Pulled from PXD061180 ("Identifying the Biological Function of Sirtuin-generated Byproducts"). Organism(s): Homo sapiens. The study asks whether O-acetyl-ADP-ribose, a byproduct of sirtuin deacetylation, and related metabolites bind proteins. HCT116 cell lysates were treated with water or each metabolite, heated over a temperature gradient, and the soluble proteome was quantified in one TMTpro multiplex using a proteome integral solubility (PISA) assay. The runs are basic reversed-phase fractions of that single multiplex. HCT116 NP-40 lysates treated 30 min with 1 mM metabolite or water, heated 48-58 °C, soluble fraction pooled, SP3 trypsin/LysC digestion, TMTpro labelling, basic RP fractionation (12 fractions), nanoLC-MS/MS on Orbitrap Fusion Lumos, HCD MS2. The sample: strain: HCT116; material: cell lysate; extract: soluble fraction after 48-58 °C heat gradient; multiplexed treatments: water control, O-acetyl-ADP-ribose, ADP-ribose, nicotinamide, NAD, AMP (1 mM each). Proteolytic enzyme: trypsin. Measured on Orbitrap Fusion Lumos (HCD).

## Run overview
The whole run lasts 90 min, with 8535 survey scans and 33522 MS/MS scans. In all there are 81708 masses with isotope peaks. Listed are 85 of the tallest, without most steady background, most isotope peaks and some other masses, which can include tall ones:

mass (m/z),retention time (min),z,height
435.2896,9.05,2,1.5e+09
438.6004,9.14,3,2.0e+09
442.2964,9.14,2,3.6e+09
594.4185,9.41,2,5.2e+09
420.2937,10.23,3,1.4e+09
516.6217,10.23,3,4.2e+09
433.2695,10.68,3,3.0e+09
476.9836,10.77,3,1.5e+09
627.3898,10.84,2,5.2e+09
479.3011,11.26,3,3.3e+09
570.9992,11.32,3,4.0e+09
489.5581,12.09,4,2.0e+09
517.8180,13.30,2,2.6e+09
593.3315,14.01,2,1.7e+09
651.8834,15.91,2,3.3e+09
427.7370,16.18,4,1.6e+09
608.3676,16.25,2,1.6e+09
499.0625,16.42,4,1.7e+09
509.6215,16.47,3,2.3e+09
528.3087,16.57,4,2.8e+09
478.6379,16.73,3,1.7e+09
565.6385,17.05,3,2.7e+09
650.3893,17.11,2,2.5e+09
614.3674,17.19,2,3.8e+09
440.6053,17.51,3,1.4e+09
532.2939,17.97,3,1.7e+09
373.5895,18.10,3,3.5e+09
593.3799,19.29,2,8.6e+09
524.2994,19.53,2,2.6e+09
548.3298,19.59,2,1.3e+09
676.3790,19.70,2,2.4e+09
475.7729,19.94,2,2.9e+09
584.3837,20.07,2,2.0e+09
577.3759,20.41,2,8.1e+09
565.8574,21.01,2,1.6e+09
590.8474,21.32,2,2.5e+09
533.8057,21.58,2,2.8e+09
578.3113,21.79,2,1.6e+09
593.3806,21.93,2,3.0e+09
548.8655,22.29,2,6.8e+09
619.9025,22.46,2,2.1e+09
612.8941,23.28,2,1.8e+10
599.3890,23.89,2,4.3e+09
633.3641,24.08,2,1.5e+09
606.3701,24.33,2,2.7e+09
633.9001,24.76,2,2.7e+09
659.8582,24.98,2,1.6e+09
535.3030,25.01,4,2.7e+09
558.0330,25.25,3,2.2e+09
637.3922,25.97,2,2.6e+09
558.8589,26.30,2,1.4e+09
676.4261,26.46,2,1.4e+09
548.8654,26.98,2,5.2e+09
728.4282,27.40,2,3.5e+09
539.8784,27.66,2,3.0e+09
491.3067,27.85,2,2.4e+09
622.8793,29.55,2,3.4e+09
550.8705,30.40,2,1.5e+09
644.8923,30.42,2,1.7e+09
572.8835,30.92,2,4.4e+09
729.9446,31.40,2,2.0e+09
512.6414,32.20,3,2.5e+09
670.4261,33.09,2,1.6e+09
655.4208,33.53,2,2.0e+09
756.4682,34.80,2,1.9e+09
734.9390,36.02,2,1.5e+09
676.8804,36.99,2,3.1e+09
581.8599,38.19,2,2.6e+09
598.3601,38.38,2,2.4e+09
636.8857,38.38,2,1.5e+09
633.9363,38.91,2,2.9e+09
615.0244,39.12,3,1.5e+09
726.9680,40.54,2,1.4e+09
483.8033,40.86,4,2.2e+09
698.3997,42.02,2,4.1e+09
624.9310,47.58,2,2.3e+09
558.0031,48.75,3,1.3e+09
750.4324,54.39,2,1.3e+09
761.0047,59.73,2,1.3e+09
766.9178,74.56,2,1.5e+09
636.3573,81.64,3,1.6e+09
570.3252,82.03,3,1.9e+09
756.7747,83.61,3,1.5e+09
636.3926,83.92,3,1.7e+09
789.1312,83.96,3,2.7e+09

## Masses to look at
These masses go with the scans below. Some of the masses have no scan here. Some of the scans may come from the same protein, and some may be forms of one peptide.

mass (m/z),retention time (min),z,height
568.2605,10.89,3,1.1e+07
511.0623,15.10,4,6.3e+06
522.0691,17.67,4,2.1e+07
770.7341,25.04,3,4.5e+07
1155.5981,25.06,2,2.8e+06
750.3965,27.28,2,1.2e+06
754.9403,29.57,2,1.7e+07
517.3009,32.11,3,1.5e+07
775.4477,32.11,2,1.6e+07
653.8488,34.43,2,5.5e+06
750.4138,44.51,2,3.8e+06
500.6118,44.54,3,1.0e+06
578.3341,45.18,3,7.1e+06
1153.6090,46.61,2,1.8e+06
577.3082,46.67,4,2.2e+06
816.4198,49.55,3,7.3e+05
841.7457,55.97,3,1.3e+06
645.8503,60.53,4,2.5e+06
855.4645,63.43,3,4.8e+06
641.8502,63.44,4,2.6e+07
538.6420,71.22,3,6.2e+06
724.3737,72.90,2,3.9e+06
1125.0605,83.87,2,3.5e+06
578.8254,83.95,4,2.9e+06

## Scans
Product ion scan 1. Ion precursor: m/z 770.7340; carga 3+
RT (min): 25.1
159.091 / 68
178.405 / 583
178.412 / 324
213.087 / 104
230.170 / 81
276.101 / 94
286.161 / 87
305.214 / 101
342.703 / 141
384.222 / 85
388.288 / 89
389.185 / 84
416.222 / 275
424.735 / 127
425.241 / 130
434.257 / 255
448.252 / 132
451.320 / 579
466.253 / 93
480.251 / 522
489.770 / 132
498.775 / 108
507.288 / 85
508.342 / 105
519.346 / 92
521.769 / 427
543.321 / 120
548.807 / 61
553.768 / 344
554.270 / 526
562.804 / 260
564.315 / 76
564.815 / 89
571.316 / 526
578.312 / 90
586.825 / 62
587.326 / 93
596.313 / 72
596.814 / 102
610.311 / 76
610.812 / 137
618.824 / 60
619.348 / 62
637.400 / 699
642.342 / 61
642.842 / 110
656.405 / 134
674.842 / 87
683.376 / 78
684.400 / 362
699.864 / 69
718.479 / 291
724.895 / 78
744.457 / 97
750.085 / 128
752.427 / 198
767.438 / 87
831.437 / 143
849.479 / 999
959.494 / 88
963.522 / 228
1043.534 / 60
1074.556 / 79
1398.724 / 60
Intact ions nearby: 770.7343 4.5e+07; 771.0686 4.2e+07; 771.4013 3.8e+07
Peptide candidates:
  [+304.2071]-EHIM[+15.9949]QM[+15.9949]LQNPDWK[+304.2071] - 99%
Source protein: Importin-5 (IPO5, O00410)
Fragment matches: 451.320 = y1 +K[+304.2071] | 637.400 = y2 +W | 752.427 = y3 +D | 849.479 = y4 +P | 425.241 = y4^2+ | 963.522 = y5 +N | 434.257 = b1 +[+304.2071]-E | 571.316 = b2 +H | 286.161 = b2^2+ | 684.400 = b3 +I | 342.703 = b3^2+ | 831.437 = b4 +M[+15.9949] | 416.222 = b4^2+ | 959.494 = b5 +Q | 480.251 = b5^2+ | 553.768 = b6^2+ +M[+15.9949] | 610.311 = b7^2+ +L | 1074.556 = y6-NH3 | 767.438 = b4-CH4SO | 543.321 = a2 | 656.405 = a3 | 213.087 = int(PD) | 276.101 = int(M[+15.9949]Q) | 389.185 = int(IM[+15.9949]Q) | 159.091 = imm W | 305.214 = tag ion

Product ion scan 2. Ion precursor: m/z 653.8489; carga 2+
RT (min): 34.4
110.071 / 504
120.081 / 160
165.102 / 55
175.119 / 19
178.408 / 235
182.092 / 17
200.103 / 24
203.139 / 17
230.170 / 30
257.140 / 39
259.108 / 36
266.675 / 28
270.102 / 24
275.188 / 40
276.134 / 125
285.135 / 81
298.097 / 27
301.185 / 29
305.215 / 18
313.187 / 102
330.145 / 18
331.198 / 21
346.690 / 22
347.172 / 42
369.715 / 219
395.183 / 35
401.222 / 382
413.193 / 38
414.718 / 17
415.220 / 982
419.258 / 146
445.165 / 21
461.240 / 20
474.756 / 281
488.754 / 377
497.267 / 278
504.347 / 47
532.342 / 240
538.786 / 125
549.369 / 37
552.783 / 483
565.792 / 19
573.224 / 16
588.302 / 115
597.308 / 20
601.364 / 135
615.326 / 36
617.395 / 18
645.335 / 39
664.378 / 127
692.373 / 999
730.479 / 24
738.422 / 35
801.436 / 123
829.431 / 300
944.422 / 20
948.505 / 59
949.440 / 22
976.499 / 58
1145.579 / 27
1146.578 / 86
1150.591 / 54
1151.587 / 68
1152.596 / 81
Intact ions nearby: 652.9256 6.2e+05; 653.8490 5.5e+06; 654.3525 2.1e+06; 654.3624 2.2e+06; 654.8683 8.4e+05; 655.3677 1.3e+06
Peptide candidates:
  [+304.2071]-NLC[+57.0215]HFQAL - 99%
Source protein: Pyrroline-5-carboxylate reductase 3 (PYCR3, Q53H96)
Fragment matches: 203.139 = y2 +AL | 331.198 = y3 +Q | 615.326 = y5 +HF | 419.258 = b1 +[+304.2071]-N | 532.342 = b2 +L | 692.373 = b3 +C[+57.0215] | 829.431 = b4 +H | 415.220 = b4^2+ | 976.499 = b5 +F | 488.754 = b5^2+ | 552.783 = b6^2+ +Q | 588.302 = b7^2+ +A | 313.187 = y3-H2O | 461.240 = y4-NH3 | 504.347 = a2 | 664.378 = a3 | 801.436 = a4 | 948.505 = a5 | 645.335 = precursor-NH3^2+ | 200.103 = int(QA) | 257.140 = int(HF-CO) | 270.102 = int(C[+57.0215]H-CO) | 276.134 = int(FQ) | 285.135 = int(HF) | 298.097 = int(C[+57.0215]H) | 347.172 = int(FQA) | 413.193 = int(HFQ) | 445.165 = int(C[+57.0215]HF) | 573.224 = int(C[+57.0215]HFQ) | 110.071 = imm H | 120.081 = imm F | 305.215 = tag ion

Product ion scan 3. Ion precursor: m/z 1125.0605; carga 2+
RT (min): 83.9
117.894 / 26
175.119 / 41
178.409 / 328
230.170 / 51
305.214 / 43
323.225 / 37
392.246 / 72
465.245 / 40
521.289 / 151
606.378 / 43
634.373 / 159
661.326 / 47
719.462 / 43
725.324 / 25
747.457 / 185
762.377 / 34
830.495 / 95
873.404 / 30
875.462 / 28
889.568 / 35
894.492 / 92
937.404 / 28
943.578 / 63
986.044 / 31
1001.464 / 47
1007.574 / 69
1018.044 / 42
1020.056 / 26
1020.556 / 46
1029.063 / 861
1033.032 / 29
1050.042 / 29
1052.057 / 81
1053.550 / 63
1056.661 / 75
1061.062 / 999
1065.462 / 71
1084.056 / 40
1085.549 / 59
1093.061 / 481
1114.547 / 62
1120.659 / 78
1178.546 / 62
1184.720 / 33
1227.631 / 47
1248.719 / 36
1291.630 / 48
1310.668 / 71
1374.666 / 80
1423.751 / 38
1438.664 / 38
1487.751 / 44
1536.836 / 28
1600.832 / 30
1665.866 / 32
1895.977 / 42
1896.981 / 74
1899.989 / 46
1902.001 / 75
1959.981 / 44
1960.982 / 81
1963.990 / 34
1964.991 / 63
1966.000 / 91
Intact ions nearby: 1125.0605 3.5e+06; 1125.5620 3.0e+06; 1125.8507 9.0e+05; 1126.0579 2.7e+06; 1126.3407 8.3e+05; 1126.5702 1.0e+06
Peptide candidates:
  [+304.2071]-SELLM[+15.9949]IIQM[+31.9898]ETQSSMR - 65%
  [+304.2071]-SELLM[+15.9949]IIQMETQSSM[+31.9898]R - 20%
Source protein: Importin-5 (IPO5, O00410)
Fragment matches, taking the likeliest candidate: 175.119 = y1 +R | 392.246 = b1 +[+304.2071]-S | 521.289 = b2 +E | 634.373 = b3 +L | 747.457 = b4 +L | 894.492 = b5 +M[+15.9949] | 1007.574 = b6 +I | 1120.659 = b7 +I | 1248.719 = b8 +Q | 1438.664 = y12-CH4SO | 830.495 = b5-CH4SO | 943.578 = b6-CH4SO | 1056.661 = b7-CH4SO | 1184.720 = b8-CH4SO | 606.378 = a3 | 719.462 = a4 | 1093.061 = precursor-CH4SO^2+ | 305.214 = tag ion

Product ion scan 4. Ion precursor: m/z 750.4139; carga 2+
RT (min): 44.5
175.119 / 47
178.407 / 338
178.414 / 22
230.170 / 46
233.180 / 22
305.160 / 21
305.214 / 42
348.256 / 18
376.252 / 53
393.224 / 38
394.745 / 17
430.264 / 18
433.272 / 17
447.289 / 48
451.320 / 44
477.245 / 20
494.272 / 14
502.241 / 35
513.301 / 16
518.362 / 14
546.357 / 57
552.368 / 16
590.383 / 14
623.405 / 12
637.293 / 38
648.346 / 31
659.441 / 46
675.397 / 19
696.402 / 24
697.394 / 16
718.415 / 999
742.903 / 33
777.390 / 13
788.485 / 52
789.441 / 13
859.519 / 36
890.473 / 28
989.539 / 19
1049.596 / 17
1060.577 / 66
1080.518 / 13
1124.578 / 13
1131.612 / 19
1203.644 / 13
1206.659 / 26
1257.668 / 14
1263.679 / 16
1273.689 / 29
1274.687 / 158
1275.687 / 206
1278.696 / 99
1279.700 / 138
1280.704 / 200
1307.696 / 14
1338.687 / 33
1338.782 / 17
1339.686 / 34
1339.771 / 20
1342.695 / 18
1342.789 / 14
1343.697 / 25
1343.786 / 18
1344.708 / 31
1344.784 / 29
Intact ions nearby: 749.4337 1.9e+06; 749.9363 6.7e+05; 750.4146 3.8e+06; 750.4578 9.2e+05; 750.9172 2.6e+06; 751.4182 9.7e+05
Peptide candidates:
  [+304.2071]-AAVLEAM[+15.9949]TAFR - 90%
Source protein: Delta-aminolevulinic acid dehydratase (ALAD, P13716)
Fragment matches: 175.119 = y1 +R | 393.224 = y3 +AF | 494.272 = y4 +T | 1124.578 = y10 | 376.252 = b1 +[+304.2071]-A | 447.289 = b2 +A | 546.357 = b3 +V | 659.441 = b4 +L | 788.485 = b5 +E | 859.519 = b6 +A | 305.160 = y2-NH3 | 477.245 = y4-NH3 | 648.346 = y6-CH4SO | 777.390 = y7-CH4SO | 890.473 = y8-CH4SO | 989.539 = y9-CH4SO | 1060.577 = y10-CH4SO | 1307.696 = b10-H2O | 348.256 = a1 | 518.362 = a3 | 718.415 = precursor-CH4SO^2+ | 305.214 = tag ion

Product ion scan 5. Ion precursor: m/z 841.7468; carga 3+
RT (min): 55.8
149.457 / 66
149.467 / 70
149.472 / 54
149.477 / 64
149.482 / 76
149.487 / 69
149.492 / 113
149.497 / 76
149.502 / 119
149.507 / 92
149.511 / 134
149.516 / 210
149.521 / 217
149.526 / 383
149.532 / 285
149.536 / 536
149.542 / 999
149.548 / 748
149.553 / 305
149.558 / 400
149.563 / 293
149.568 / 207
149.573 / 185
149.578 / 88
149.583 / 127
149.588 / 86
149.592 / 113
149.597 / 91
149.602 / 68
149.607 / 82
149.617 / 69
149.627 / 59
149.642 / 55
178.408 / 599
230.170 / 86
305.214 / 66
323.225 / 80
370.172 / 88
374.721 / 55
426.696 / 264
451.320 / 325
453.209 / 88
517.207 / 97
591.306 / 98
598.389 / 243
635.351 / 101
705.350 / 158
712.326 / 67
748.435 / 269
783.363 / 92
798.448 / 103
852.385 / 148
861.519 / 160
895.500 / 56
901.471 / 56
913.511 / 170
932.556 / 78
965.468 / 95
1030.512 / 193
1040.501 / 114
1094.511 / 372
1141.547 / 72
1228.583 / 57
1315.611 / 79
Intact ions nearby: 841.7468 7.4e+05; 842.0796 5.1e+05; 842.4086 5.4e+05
Peptide candidates:
  [+304.2071]-GC[+57.0215]LLIAEM[+15.9949]SSTGSLATGDYTR - 90%
Source protein: Uridine 5'-monophosphate synthase (UMPS, P11172)
Fragment matches: 712.326 = y6 | 783.363 = y7 +A | 1040.501 = y10 +GSL | 1141.547 = y11 +T | 1228.583 = y12 +S | 1315.611 = y13 +S | 635.351 = b3 +[+304.2071]-GC[+57.0215]L | 748.435 = b4 +L | 861.519 = b5 +I | 932.556 = b6 +A | 965.468 = y9-H2O | 305.214 = tag ion

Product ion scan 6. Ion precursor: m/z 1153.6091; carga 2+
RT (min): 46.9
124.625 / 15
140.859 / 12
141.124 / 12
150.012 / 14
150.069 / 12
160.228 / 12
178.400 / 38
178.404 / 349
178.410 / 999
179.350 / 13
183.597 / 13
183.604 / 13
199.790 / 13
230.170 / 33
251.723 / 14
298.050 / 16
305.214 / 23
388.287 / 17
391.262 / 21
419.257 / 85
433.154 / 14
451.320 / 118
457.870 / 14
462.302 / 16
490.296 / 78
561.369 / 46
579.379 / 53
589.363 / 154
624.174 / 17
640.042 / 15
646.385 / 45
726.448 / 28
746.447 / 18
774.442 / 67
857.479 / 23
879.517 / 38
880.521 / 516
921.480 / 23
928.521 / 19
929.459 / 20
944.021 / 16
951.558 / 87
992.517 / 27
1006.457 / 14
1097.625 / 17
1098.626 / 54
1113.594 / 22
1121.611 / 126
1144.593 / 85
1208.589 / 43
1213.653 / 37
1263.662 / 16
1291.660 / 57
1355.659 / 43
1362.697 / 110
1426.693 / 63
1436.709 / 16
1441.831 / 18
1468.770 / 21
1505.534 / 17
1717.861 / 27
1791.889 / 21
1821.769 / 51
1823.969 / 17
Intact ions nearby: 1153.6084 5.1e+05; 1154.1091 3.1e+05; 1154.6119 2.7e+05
Peptide candidates:
  [+304.2071]-NAVGQM[+15.9949]ATDFAPGFQK[+304.2071] - 99%
Source protein: Importin-5 (IPO5, O00410)
Fragment matches: 451.320 = y1 +K[+304.2071] | 579.379 = y2 +Q | 726.448 = y3 +F | 880.521 = y5 +PG | 951.558 = y6 +A | 1098.626 = y7 +F | 1213.653 = y8 +D | 1717.861 = y13 | 419.257 = b1 +[+304.2071]-N | 490.296 = b2 +A | 589.363 = b3 +V | 646.385 = b4 +G | 774.442 = b5 +Q | 921.480 = b6 +M[+15.9949] | 992.517 = b7 +A | 1208.589 = b9 +TD | 1355.659 = b10 +F | 1426.693 = b11 +A | 1468.770 = y11-CH4SO | 1823.969 = y15-CH4SO | 857.479 = b6-CH4SO | 928.521 = b7-CH4SO | 1144.593 = b9-CH4SO | 1291.660 = b10-CH4SO | 1362.697 = b11-CH4SO | 1791.889 = b15-CH4SO | 391.262 = a1 | 462.302 = a2 | 561.369 = a3 | 746.447 = a5 | 1121.611 = precursor-CH4SO^2+ | 305.214 = tag ion

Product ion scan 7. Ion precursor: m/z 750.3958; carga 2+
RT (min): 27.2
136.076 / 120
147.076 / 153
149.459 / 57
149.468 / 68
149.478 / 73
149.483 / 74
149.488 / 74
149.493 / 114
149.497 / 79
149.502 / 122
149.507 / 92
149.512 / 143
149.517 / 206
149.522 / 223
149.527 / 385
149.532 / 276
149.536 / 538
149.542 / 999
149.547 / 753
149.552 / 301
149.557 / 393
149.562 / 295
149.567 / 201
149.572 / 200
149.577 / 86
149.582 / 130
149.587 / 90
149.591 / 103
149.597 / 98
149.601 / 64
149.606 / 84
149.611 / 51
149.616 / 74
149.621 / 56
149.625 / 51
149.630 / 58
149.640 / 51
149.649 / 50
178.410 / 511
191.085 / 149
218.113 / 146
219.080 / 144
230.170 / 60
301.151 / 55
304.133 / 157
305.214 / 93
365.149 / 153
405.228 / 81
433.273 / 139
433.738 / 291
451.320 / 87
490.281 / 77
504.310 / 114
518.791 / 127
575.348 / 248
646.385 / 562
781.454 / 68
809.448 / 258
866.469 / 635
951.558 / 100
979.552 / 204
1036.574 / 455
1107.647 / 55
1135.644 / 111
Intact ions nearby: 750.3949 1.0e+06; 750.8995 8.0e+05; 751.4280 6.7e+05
Peptide candidates:
  [+304.2071]-QAAAYGLGVM[+15.9949]AQ - 99%
Source protein: Importin-5 (IPO5, O00410) (or a close relative)
Fragment matches: 147.076 = y1 +Q | 218.113 = y2 +A | 365.149 = y3 +M[+15.9949] | 433.273 = b1 +[+304.2071]-Q | 504.310 = b2 +A | 575.348 = b3 +A | 646.385 = b4 +A | 809.448 = b5 +Y | 866.469 = b6 +G | 979.552 = b7 +L | 1036.574 = b8 +G | 1135.644 = b9 +V | 301.151 = y3-CH4SO | 781.454 = a5 | 951.558 = a7 | 1107.647 = a9 | 304.133 = int(GVM[+15.9949]) | 136.076 = imm Y | 305.214 = tag ion

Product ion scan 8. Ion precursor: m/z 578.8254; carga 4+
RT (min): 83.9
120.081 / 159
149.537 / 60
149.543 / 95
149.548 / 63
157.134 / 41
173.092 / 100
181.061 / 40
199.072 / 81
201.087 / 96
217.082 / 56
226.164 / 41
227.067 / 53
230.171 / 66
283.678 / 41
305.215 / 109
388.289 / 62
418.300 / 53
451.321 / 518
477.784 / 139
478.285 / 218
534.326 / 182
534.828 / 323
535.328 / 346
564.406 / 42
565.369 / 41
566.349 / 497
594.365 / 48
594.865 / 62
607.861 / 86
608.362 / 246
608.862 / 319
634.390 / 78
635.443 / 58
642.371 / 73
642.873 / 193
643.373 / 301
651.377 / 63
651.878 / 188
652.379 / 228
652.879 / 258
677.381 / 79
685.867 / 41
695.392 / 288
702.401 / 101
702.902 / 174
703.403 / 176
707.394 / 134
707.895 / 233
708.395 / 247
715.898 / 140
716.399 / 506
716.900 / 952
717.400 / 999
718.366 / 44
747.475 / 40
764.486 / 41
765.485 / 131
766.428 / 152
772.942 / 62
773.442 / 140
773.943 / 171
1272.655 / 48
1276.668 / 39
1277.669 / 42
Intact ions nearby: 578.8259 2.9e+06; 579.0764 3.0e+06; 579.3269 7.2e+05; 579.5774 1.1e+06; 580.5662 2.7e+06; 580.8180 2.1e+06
Peptide candidates:
  [+304.2071]-IFSIIAEGEM[+15.9949]HEAIK[+304.2071] - 90%
Source protein: Importin-5 (IPO5, O00410)
Fragment matches: 451.321 = y1 +K[+304.2071] | 226.164 = y1^2+ | 564.406 = y2 +I | 635.443 = y3 +A | 764.486 = y4 +E | 418.300 = b1 +[+304.2071]-I | 565.369 = b2 +F | 765.485 = b4 +SI | 634.390 = b3-H2O | 747.475 = b4-H2O | 120.081 = imm F | 305.215 = tag ion

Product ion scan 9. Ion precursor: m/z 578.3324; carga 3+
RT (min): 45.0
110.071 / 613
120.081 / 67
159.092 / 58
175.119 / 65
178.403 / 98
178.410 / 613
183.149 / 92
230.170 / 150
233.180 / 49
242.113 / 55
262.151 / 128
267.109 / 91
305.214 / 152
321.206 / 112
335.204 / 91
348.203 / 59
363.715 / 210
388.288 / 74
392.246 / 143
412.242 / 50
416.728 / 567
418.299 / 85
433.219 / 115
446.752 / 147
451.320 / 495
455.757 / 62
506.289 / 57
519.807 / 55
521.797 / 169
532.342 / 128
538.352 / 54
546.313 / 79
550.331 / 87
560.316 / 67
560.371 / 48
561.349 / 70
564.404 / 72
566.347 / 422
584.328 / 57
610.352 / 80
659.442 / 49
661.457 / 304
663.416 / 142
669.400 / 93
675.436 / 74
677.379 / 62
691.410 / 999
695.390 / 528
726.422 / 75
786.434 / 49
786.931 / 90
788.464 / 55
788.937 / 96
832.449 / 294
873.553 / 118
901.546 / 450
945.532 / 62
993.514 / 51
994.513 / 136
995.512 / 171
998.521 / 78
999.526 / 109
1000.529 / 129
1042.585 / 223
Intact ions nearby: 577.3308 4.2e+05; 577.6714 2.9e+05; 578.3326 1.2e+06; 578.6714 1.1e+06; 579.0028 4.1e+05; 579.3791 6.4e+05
Peptide candidates:
  [+304.2071]-SWLPLHEDK[+304.2071] - 99%
Source protein: Importin-5 (IPO5, O00410) (or a close relative)
Fragment matches: 451.320 = y1 +K[+304.2071] | 566.347 = y2 +D | 695.390 = y3 +E | 348.203 = y3^2+ | 832.449 = y4 +H | 416.728 = y4^2+ | 945.532 = y5 +L | 1042.585 = y6 +P | 521.797 = y6^2+ | 392.246 = b1 +[+304.2071]-S | 691.410 = b3 +WL | 788.464 = b4 +P | 901.546 = b5 +L | 519.807 = b6^2+ +H | 584.328 = b7^2+ +E | 677.379 = y3-H2O | 560.316 = b2-H2O | 550.331 = a2 | 663.416 = a3 | 873.553 = a5 | 267.109 = int(HE) | 110.071 = imm H | 159.092 = imm W | 305.214 = tag ion

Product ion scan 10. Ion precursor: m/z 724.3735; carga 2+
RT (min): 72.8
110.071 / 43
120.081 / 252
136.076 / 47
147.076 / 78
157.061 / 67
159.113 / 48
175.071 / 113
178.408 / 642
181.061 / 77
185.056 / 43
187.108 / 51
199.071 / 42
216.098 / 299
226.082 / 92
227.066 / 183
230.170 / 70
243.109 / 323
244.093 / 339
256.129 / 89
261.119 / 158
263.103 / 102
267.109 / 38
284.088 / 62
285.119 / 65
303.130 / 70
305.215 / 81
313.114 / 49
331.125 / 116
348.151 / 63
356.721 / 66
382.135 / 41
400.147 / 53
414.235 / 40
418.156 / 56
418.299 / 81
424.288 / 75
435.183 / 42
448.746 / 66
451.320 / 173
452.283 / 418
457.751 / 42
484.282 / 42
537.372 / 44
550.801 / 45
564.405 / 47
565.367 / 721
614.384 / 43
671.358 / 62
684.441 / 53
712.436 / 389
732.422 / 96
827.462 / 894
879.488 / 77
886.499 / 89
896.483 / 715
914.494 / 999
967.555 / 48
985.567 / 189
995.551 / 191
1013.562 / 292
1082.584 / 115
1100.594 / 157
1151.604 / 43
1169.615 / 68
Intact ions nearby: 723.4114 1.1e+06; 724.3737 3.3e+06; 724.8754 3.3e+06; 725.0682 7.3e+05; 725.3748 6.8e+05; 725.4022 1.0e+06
Peptide candidates:
  [+304.2071]-FLFDSVSSQN - 99%
Source protein: Importin-5 (IPO5, O00410)
Fragment matches: 261.119 = y2 +QN | 348.151 = y3 +S | 435.183 = y4 +S | 452.283 = b1 +[+304.2071]-F | 565.367 = b2 +L | 712.436 = b3 +F | 827.462 = b4 +D | 914.494 = b5 +S | 1013.562 = b6 +V | 1100.594 = b7 +S | 243.109 = y2-H2O | 244.093 = y2-NH3 | 331.125 = y3-NH3 | 418.156 = y4-NH3 | 896.483 = b5-H2O | 995.551 = b6-H2O | 1082.584 = b7-H2O | 1169.615 = b8-H2O | 424.288 = a1 | 537.372 = a2 | 684.441 = a3 | 886.499 = a5 | 985.567 = a6 | 147.076 = int(SS-CO) | 157.061 = int(SS-H2O) | 159.113 = int(SV-CO) | 175.071 = int(SS) | 187.108 = int(SV) | 216.098 = int(SQ) | 263.103 = int(FD) | 285.119 = int(SSQ-H2O) | 303.130 = int(SSQ) | 120.081 = imm F | 305.215 = tag ion

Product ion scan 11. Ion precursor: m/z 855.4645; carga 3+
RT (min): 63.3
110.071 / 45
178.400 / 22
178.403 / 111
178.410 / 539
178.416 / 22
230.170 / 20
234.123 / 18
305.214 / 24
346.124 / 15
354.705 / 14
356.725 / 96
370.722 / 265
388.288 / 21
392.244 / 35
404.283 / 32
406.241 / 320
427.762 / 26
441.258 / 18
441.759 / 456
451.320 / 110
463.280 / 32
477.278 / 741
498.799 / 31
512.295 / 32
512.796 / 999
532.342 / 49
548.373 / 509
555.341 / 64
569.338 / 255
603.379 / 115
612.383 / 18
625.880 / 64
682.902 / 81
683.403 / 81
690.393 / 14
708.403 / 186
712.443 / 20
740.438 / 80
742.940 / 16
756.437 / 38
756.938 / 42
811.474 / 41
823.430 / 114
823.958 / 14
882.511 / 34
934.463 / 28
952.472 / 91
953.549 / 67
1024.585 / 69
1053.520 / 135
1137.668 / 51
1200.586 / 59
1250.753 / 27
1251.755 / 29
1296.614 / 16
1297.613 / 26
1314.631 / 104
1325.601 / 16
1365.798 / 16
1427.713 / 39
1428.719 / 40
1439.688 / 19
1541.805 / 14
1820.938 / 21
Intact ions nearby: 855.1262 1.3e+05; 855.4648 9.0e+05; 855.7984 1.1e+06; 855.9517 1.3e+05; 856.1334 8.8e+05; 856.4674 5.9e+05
Peptide candidates:
  [+304.2071]-VQAHAAAALINFTEDC[+57.0215]PK[+304.2071] - 99%
Source protein: Importin-5 (IPO5, O00410)
Fragment matches: 451.320 = y1 +K[+304.2071] | 548.373 = y2 +P | 708.403 = y3 +C[+57.0215] | 354.705 = y3^2+ | 823.430 = y4 +D | 952.472 = y5 +E | 1053.520 = y6 +T | 1200.586 = y7 +F | 1314.631 = y8 +N | 1427.713 = y9 +I | 404.283 = b1 +[+304.2071]-V | 532.342 = b2 +Q | 603.379 = b3 +A | 740.438 = b4 +H | 370.722 = b4^2+ | 811.474 = b5 +A | 406.241 = b5^2+ | 882.511 = b6 +A | 441.759 = b6^2+ | 953.549 = b7 +A | 477.278 = b7^2+ | 1024.585 = b8 +A | 512.796 = b8^2+ | 1137.668 = b9 +L | 569.338 = b9^2+ | 1250.753 = b10 +I | 625.880 = b10^2+ | 682.902 = b11^2+ +N | 756.437 = b12^2+ +F | 690.393 = y3-H2O | 934.463 = y5-H2O | 1296.614 = y8-H2O | 1297.613 = y8-NH3 | 712.443 = a4 | 346.124 = int(TED) | 110.071 = imm H | 305.214 = tag ion | 683.403 = b11^2+ M+1 | 756.938 = b12^2+ M+1 | 1251.755 = b10 M+1 | 1428.719 = y9 M+1

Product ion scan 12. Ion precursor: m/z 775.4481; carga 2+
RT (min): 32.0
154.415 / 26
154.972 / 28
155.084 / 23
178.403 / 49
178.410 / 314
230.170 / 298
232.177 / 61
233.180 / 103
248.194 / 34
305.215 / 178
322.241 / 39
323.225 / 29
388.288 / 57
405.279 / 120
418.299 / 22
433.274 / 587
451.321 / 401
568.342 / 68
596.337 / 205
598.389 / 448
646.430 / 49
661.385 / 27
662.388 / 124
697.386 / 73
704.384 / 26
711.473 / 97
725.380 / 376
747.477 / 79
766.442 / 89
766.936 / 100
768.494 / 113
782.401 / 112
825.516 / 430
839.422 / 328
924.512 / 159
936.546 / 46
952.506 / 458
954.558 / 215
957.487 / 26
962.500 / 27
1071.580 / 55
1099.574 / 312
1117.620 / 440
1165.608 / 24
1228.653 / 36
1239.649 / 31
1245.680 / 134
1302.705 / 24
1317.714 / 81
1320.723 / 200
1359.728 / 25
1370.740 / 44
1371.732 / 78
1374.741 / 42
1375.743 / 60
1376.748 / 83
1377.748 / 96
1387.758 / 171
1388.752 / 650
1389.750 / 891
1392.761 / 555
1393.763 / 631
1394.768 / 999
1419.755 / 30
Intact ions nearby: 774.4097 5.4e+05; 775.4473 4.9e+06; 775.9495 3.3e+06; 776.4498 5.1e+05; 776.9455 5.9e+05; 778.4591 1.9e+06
Peptide candidates:
  [+304.2071]-QYEGGIFK[+304.2071] - 99%
Source protein: Uridine 5'-monophosphate synthase (UMPS, P11172)
Fragment matches: 451.321 = y1 +K[+304.2071] | 598.389 = y2 +F | 711.473 = y3 +I | 768.494 = y4 +G | 825.516 = y5 +G | 954.558 = y6 +E | 1117.620 = y7 +Y | 433.274 = b1 +[+304.2071]-Q | 596.337 = b2 +Y | 725.380 = b3 +E | 782.401 = b4 +G | 839.422 = b5 +G | 952.506 = b6 +I | 1099.574 = b7 +F | 936.546 = y6-H2O | 405.279 = a1 | 568.342 = a2 | 697.386 = a3 | 924.512 = a6 | 1071.580 = a7 | 766.442 = precursor-H2O^2+ | 766.936 = precursor-NH3^2+ | 305.215 = tag ion

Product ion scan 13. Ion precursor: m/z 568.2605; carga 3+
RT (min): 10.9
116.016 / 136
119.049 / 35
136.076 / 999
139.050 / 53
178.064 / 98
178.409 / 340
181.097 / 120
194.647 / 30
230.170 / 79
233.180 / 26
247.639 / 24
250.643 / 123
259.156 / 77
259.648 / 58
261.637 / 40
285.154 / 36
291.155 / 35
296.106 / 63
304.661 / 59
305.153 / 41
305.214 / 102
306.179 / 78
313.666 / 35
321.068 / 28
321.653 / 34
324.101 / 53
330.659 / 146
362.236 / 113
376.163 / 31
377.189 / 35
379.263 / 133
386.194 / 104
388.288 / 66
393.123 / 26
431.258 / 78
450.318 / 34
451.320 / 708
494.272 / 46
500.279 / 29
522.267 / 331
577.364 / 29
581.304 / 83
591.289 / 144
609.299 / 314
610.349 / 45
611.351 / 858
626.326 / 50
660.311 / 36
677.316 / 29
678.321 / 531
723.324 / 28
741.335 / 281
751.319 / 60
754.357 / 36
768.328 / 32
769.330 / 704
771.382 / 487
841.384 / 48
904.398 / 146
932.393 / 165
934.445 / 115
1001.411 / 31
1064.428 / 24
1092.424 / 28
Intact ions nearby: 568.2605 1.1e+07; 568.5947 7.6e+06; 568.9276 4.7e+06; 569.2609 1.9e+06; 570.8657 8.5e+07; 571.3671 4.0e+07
Peptide candidates:
  [+304.2071]-GC[+57.0215]SC[+57.0215]YC[+57.0215]C[+57.0215]K[+304.2071] - 99%
Source protein: Queuine tRNA-ribosyltransferase accessory subunit 2 (QTRT2, Q9H974)
Fragment matches: 451.320 = y1 +K[+304.2071] | 611.351 = y2 +C[+57.0215] | 306.179 = y2^2+ | 771.382 = y3 +C[+57.0215] | 386.194 = y3^2+ | 934.445 = y4 +Y | 362.236 = b1 +[+304.2071]-G | 522.267 = b2 +C[+57.0215] | 609.299 = b3 +S | 769.330 = b4 +C[+57.0215] | 932.393 = b5 +Y | 1092.424 = b6 +C[+57.0215] | 754.357 = y3-NH3 | 591.289 = b3-H2O | 751.319 = b4-H2O | 494.272 = a2 | 581.304 = a3 | 741.335 = a4 | 904.398 = a5 | 1064.428 = a6 | 296.106 = int(C[+57.0215]Y-CO) | 321.068 = int(C[+57.0215]C[+57.0215]) | 324.101 = int(C[+57.0215]Y) | 136.076 = imm Y | 305.214 = tag ion

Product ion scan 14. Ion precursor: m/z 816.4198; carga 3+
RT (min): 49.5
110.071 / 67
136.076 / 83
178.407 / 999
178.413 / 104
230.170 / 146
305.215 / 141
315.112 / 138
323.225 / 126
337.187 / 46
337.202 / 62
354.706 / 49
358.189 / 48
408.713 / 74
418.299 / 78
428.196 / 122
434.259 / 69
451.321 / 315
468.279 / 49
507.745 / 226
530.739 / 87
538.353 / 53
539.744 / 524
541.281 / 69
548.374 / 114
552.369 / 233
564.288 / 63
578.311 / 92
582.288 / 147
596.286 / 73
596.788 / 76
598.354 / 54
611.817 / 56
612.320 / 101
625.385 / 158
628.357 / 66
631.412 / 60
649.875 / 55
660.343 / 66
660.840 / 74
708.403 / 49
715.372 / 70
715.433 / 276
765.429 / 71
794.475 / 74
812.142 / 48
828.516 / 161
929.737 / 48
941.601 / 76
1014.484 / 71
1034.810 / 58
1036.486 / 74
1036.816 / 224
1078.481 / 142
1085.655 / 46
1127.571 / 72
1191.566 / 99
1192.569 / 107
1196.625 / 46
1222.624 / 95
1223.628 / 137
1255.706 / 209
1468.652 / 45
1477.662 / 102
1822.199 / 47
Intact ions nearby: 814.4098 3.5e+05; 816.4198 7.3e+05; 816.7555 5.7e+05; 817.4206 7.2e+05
Peptide candidates:
  [+304.2071]-TGDHTM[+15.9949]DIPGC[+57.0215]LLYTK[+304.2071] selected as M+1 - 90%
Source protein: Queuine tRNA-ribosyltransferase accessory subunit 2 (QTRT2, Q9H974)
Fragment matches: 451.321 = y1 +K[+304.2071] | 552.369 = y2 +T | 715.433 = y3 +Y | 828.516 = y4 +L | 941.601 = y5 +L | 1255.706 = y8 +PGC[+57.0215] | 628.357 = y8^2+ | 578.311 = b3 +[+304.2071]-TGD | 715.372 = b4 +H | 358.189 = b4^2+ | 408.713 = b5^2+ +T | 1078.481 = b7 +M[+15.9949]D | 539.744 = b7^2+ | 1191.566 = b8 +I | 596.286 = b8^2+ | 1014.484 = b7-CH4SO | 530.739 = b7-H2O^2+ | 1127.571 = b8-CH4SO | 1223.628 = precursor^2+ | 315.112 = int(PGC[+57.0215]) | 428.196 = int(IPGC[+57.0215]) | 541.281 = int(PGC[+57.0215]LL) | 110.071 = imm H | 136.076 = imm Y | 305.215 = tag ion | 596.788 = b8^2+ M+1 | 1192.569 = b8 M+1

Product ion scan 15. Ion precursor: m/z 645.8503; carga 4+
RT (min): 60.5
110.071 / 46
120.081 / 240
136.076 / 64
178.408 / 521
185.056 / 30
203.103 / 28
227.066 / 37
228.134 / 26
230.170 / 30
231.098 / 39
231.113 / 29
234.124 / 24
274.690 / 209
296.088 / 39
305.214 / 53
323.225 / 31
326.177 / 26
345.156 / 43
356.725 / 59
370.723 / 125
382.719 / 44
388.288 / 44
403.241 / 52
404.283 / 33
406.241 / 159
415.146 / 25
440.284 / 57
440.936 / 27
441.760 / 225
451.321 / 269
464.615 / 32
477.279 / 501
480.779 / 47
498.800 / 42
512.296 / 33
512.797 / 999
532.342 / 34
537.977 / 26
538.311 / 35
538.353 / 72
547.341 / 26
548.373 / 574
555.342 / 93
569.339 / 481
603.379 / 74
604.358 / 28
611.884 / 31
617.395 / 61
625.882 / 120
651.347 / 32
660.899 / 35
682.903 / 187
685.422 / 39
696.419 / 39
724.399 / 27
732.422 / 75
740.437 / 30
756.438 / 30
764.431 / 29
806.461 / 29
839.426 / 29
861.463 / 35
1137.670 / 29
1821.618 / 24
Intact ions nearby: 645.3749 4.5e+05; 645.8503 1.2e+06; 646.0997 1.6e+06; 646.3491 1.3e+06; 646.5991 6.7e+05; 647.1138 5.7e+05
Peptide candidates:
  [+304.2071]-VQAHAAAALINFTEDC[+57.0215]P[+15.9949]K[+304.2071] - 40%
Source protein: Importin-5 (IPO5, O00410), if the peptide is right
Fragment matches: 451.321 = y1 +K[+304.2071] | 724.399 = y3 +C[+57.0215]P[+15.9949] | 839.426 = y4 +D | 404.283 = b1 +[+304.2071]-V | 532.342 = b2 +Q | 603.379 = b3 +A | 740.437 = b4 +H | 370.723 = b4^2+ | 406.241 = b5^2+ +A | 441.760 = b6^2+ +A | 477.279 = b7^2+ +A | 512.797 = b8^2+ +A | 1137.670 = b9 +L | 569.339 = b9^2+ | 625.882 = b10^2+ +I | 682.903 = b11^2+ +N | 756.438 = b12^2+ +F | 547.341 = y2-NH3 | 203.103 = int(TE-CO) | 228.134 = int(IN) | 231.098 = int(TE) | 110.071 = imm H | 120.081 = imm F | 305.214 = tag ion

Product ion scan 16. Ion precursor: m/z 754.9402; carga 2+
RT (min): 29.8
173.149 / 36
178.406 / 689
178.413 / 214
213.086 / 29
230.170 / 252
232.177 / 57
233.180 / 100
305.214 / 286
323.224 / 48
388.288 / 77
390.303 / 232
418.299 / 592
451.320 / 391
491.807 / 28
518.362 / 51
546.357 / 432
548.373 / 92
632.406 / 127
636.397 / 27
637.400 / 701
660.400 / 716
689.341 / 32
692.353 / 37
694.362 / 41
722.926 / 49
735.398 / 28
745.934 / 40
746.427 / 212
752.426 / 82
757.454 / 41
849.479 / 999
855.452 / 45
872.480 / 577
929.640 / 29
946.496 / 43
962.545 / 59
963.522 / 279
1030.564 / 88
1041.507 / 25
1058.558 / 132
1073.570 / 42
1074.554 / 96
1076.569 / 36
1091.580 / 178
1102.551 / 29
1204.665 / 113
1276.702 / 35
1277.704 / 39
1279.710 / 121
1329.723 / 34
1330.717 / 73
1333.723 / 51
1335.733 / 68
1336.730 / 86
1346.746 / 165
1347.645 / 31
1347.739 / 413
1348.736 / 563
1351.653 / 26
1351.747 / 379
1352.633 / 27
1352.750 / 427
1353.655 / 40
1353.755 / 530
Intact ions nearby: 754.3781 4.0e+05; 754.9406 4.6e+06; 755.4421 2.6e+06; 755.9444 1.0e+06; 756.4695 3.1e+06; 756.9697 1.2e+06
Relative to scan 1, the neutral mass is about 801.31 Da lighter. The peaks in common include that scan's y1, y2, y3, y4 and y5.
Peptide candidates:
  [+304.2071]-LQNPDWK[+304.2071] - 99%
Source protein: Importin-5 (IPO5, O00410)
Fragment matches: 451.320 = y1 +K[+304.2071] | 637.400 = y2 +W | 752.426 = y3 +D | 849.479 = y4 +P | 963.522 = y5 +N | 1091.580 = y6 +Q | 418.299 = b1 +[+304.2071]-L | 546.357 = b2 +Q | 660.400 = b3 +N | 757.454 = b4 +P | 872.480 = b5 +D | 1058.558 = b6 +W | 735.398 = y3-NH3 | 946.496 = y5-NH3 | 1073.570 = y6-H2O | 1074.554 = y6-NH3 | 855.452 = b5-NH3 | 390.303 = a1 | 518.362 = a2 | 632.406 = a3 | 1030.564 = a6 | 745.934 = precursor-H2O^2+ | 746.427 = precursor-NH3^2+ | 213.086 = int(PD) | 305.214 = tag ion

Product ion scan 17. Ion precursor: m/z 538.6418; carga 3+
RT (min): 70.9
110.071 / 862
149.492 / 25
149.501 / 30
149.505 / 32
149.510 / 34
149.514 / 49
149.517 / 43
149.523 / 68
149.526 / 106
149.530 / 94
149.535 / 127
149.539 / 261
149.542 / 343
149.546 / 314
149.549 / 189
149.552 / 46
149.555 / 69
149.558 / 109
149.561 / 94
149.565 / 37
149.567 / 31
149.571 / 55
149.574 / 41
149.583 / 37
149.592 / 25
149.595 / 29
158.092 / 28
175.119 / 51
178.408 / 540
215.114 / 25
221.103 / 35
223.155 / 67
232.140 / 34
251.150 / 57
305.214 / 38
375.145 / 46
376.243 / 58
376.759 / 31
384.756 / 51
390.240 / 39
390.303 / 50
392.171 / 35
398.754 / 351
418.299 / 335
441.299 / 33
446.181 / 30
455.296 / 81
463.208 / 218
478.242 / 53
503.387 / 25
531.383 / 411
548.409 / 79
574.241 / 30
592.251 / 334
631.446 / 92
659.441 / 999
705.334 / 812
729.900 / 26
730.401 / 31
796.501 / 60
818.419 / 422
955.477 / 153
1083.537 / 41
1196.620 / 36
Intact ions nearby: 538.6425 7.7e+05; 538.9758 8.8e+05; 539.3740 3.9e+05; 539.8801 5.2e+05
Peptide candidates:
  [+304.2071]-LLQHLLEAC[+57.0215]GR - 99%
Source protein: Pyrroline-5-carboxylate reductase 3 (PYCR3, Q53H96)
Fragment matches: 175.119 = y1 +R | 232.140 = y2 +G | 392.171 = y3 +C[+57.0215] | 463.208 = y4 +A | 592.251 = y5 +E | 705.334 = y6 +L | 818.419 = y7 +L | 955.477 = y8 +H | 478.242 = y8^2+ | 1083.537 = y9 +Q | 1196.620 = y10 +L | 418.299 = b1 +[+304.2071]-L | 531.383 = b2 +L | 659.441 = b3 +Q | 796.501 = b4 +H | 398.754 = b4^2+ | 455.296 = b5^2+ +L | 158.092 = y1-NH3 | 215.114 = y2-NH3 | 375.145 = y3-NH3 | 446.181 = y4-NH3 | 574.241 = y5-H2O | 390.240 = b4-NH3^2+ | 390.303 = a1 | 503.387 = a2 | 631.446 = a3 | 223.155 = int(HL-CO) | 251.150 = int(HL) | 110.071 = imm H | 305.214 = tag ion

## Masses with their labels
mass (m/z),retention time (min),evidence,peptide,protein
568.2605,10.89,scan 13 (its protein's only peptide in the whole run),[+304.2071]-GC[+57.0215]SC[+57.0215]YC[+57.0215]C[+57.0215]K[+304.2071],QTRT2 (rests on one peptide)
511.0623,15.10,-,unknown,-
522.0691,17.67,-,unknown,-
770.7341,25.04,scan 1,[+304.2071]-EHIM[+15.9949]QM[+15.9949]LQNPDWK[+304.2071],IPO5
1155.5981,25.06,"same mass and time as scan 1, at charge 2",[+304.2071]-EHIM[+15.9949]QM[+15.9949]LQNPDWK[+304.2071],IPO5
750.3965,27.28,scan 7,[+304.2071]-QAAAYGLGVM[+15.9949]AQ,IPO5 (or a close relative)
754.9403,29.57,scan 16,[+304.2071]-LQNPDWK[+304.2071],IPO5
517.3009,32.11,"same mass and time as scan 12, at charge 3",[+304.2071]-QYEGGIFK[+304.2071],UMPS
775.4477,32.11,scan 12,[+304.2071]-QYEGGIFK[+304.2071],UMPS
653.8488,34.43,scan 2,[+304.2071]-NLC[+57.0215]HFQAL,PYCR3
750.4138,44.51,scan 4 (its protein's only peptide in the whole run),[+304.2071]-AAVLEAM[+15.9949]TAFR,ALAD (rests on one peptide)
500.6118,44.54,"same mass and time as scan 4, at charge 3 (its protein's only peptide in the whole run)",[+304.2071]-AAVLEAM[+15.9949]TAFR,ALAD (rests on one peptide)
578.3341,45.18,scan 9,[+304.2071]-SWLPLHEDK[+304.2071],IPO5 (or a close relative)
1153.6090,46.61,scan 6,[+304.2071]-NAVGQM[+15.9949]ATDFAPGFQK[+304.2071],IPO5
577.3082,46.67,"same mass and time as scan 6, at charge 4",[+304.2071]-NAVGQM[+15.9949]ATDFAPGFQK[+304.2071],IPO5
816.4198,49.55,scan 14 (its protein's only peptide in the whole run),[+304.2071]-TGDHTM[+15.9949]DIPGC[+57.0215]LLYTK[+304.2071] selected as M+1,QTRT2 (rests on one peptide)
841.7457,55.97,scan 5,[+304.2071]-GC[+57.0215]LLIAEM[+15.9949]SSTGSLATGDYTR,UMPS
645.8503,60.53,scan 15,[+304.2071]-VQAHAAAALINFTEDC[+57.0215]P[+15.9949]K[+304.2071] (only a guess),"IPO5, if the peptide is right"
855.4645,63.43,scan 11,[+304.2071]-VQAHAAAALINFTEDC[+57.0215]PK[+304.2071],IPO5
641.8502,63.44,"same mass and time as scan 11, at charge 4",[+304.2071]-VQAHAAAALINFTEDC[+57.0215]PK[+304.2071],IPO5
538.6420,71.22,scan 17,[+304.2071]-LLQHLLEAC[+57.0215]GR,PYCR3
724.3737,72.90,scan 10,[+304.2071]-FLFDSVSSQN,IPO5
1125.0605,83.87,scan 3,[+304.2071]-SELLM[+15.9949]IIQM[+31.9898]ETQSSMR (site uncertain),IPO5
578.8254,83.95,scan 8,[+304.2071]-IFSIIAEGEM[+15.9949]HEAIK[+304.2071],IPO5

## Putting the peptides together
- Scans 1, 3, 6, 7, 8, 9, 10, 11 and 16: 9 peptides of Importin-5 (IPO5, O00410). These scans cover residues 91-106, 135-144, 361-373, 421-436, 458-475, 923-934, 998-1006 and 1038-1052 of its 1097 residues. 2 of the peptides could also come from a close relative. Scan 15 may belong here too.
- Scans 2 and 17: 2 peptides of Pyrroline-5-carboxylate reductase 3 (PYCR3, Q53H96). These scans cover residues 47-54 and 151-161 of its 274 residues.
- Scans 5 and 12: 2 peptides of Uridine 5'-monophosphate synthase (UMPS, P11172). These scans cover residues 325-332 and 364-384 of its 480 residues.
- Scans 13 and 14: 2 peptides of Queuine tRNA-ribosyltransferase accessory subunit 2 (QTRT2, Q9H974). These scans cover residues 23-38 and 350-357 of its 415 residues.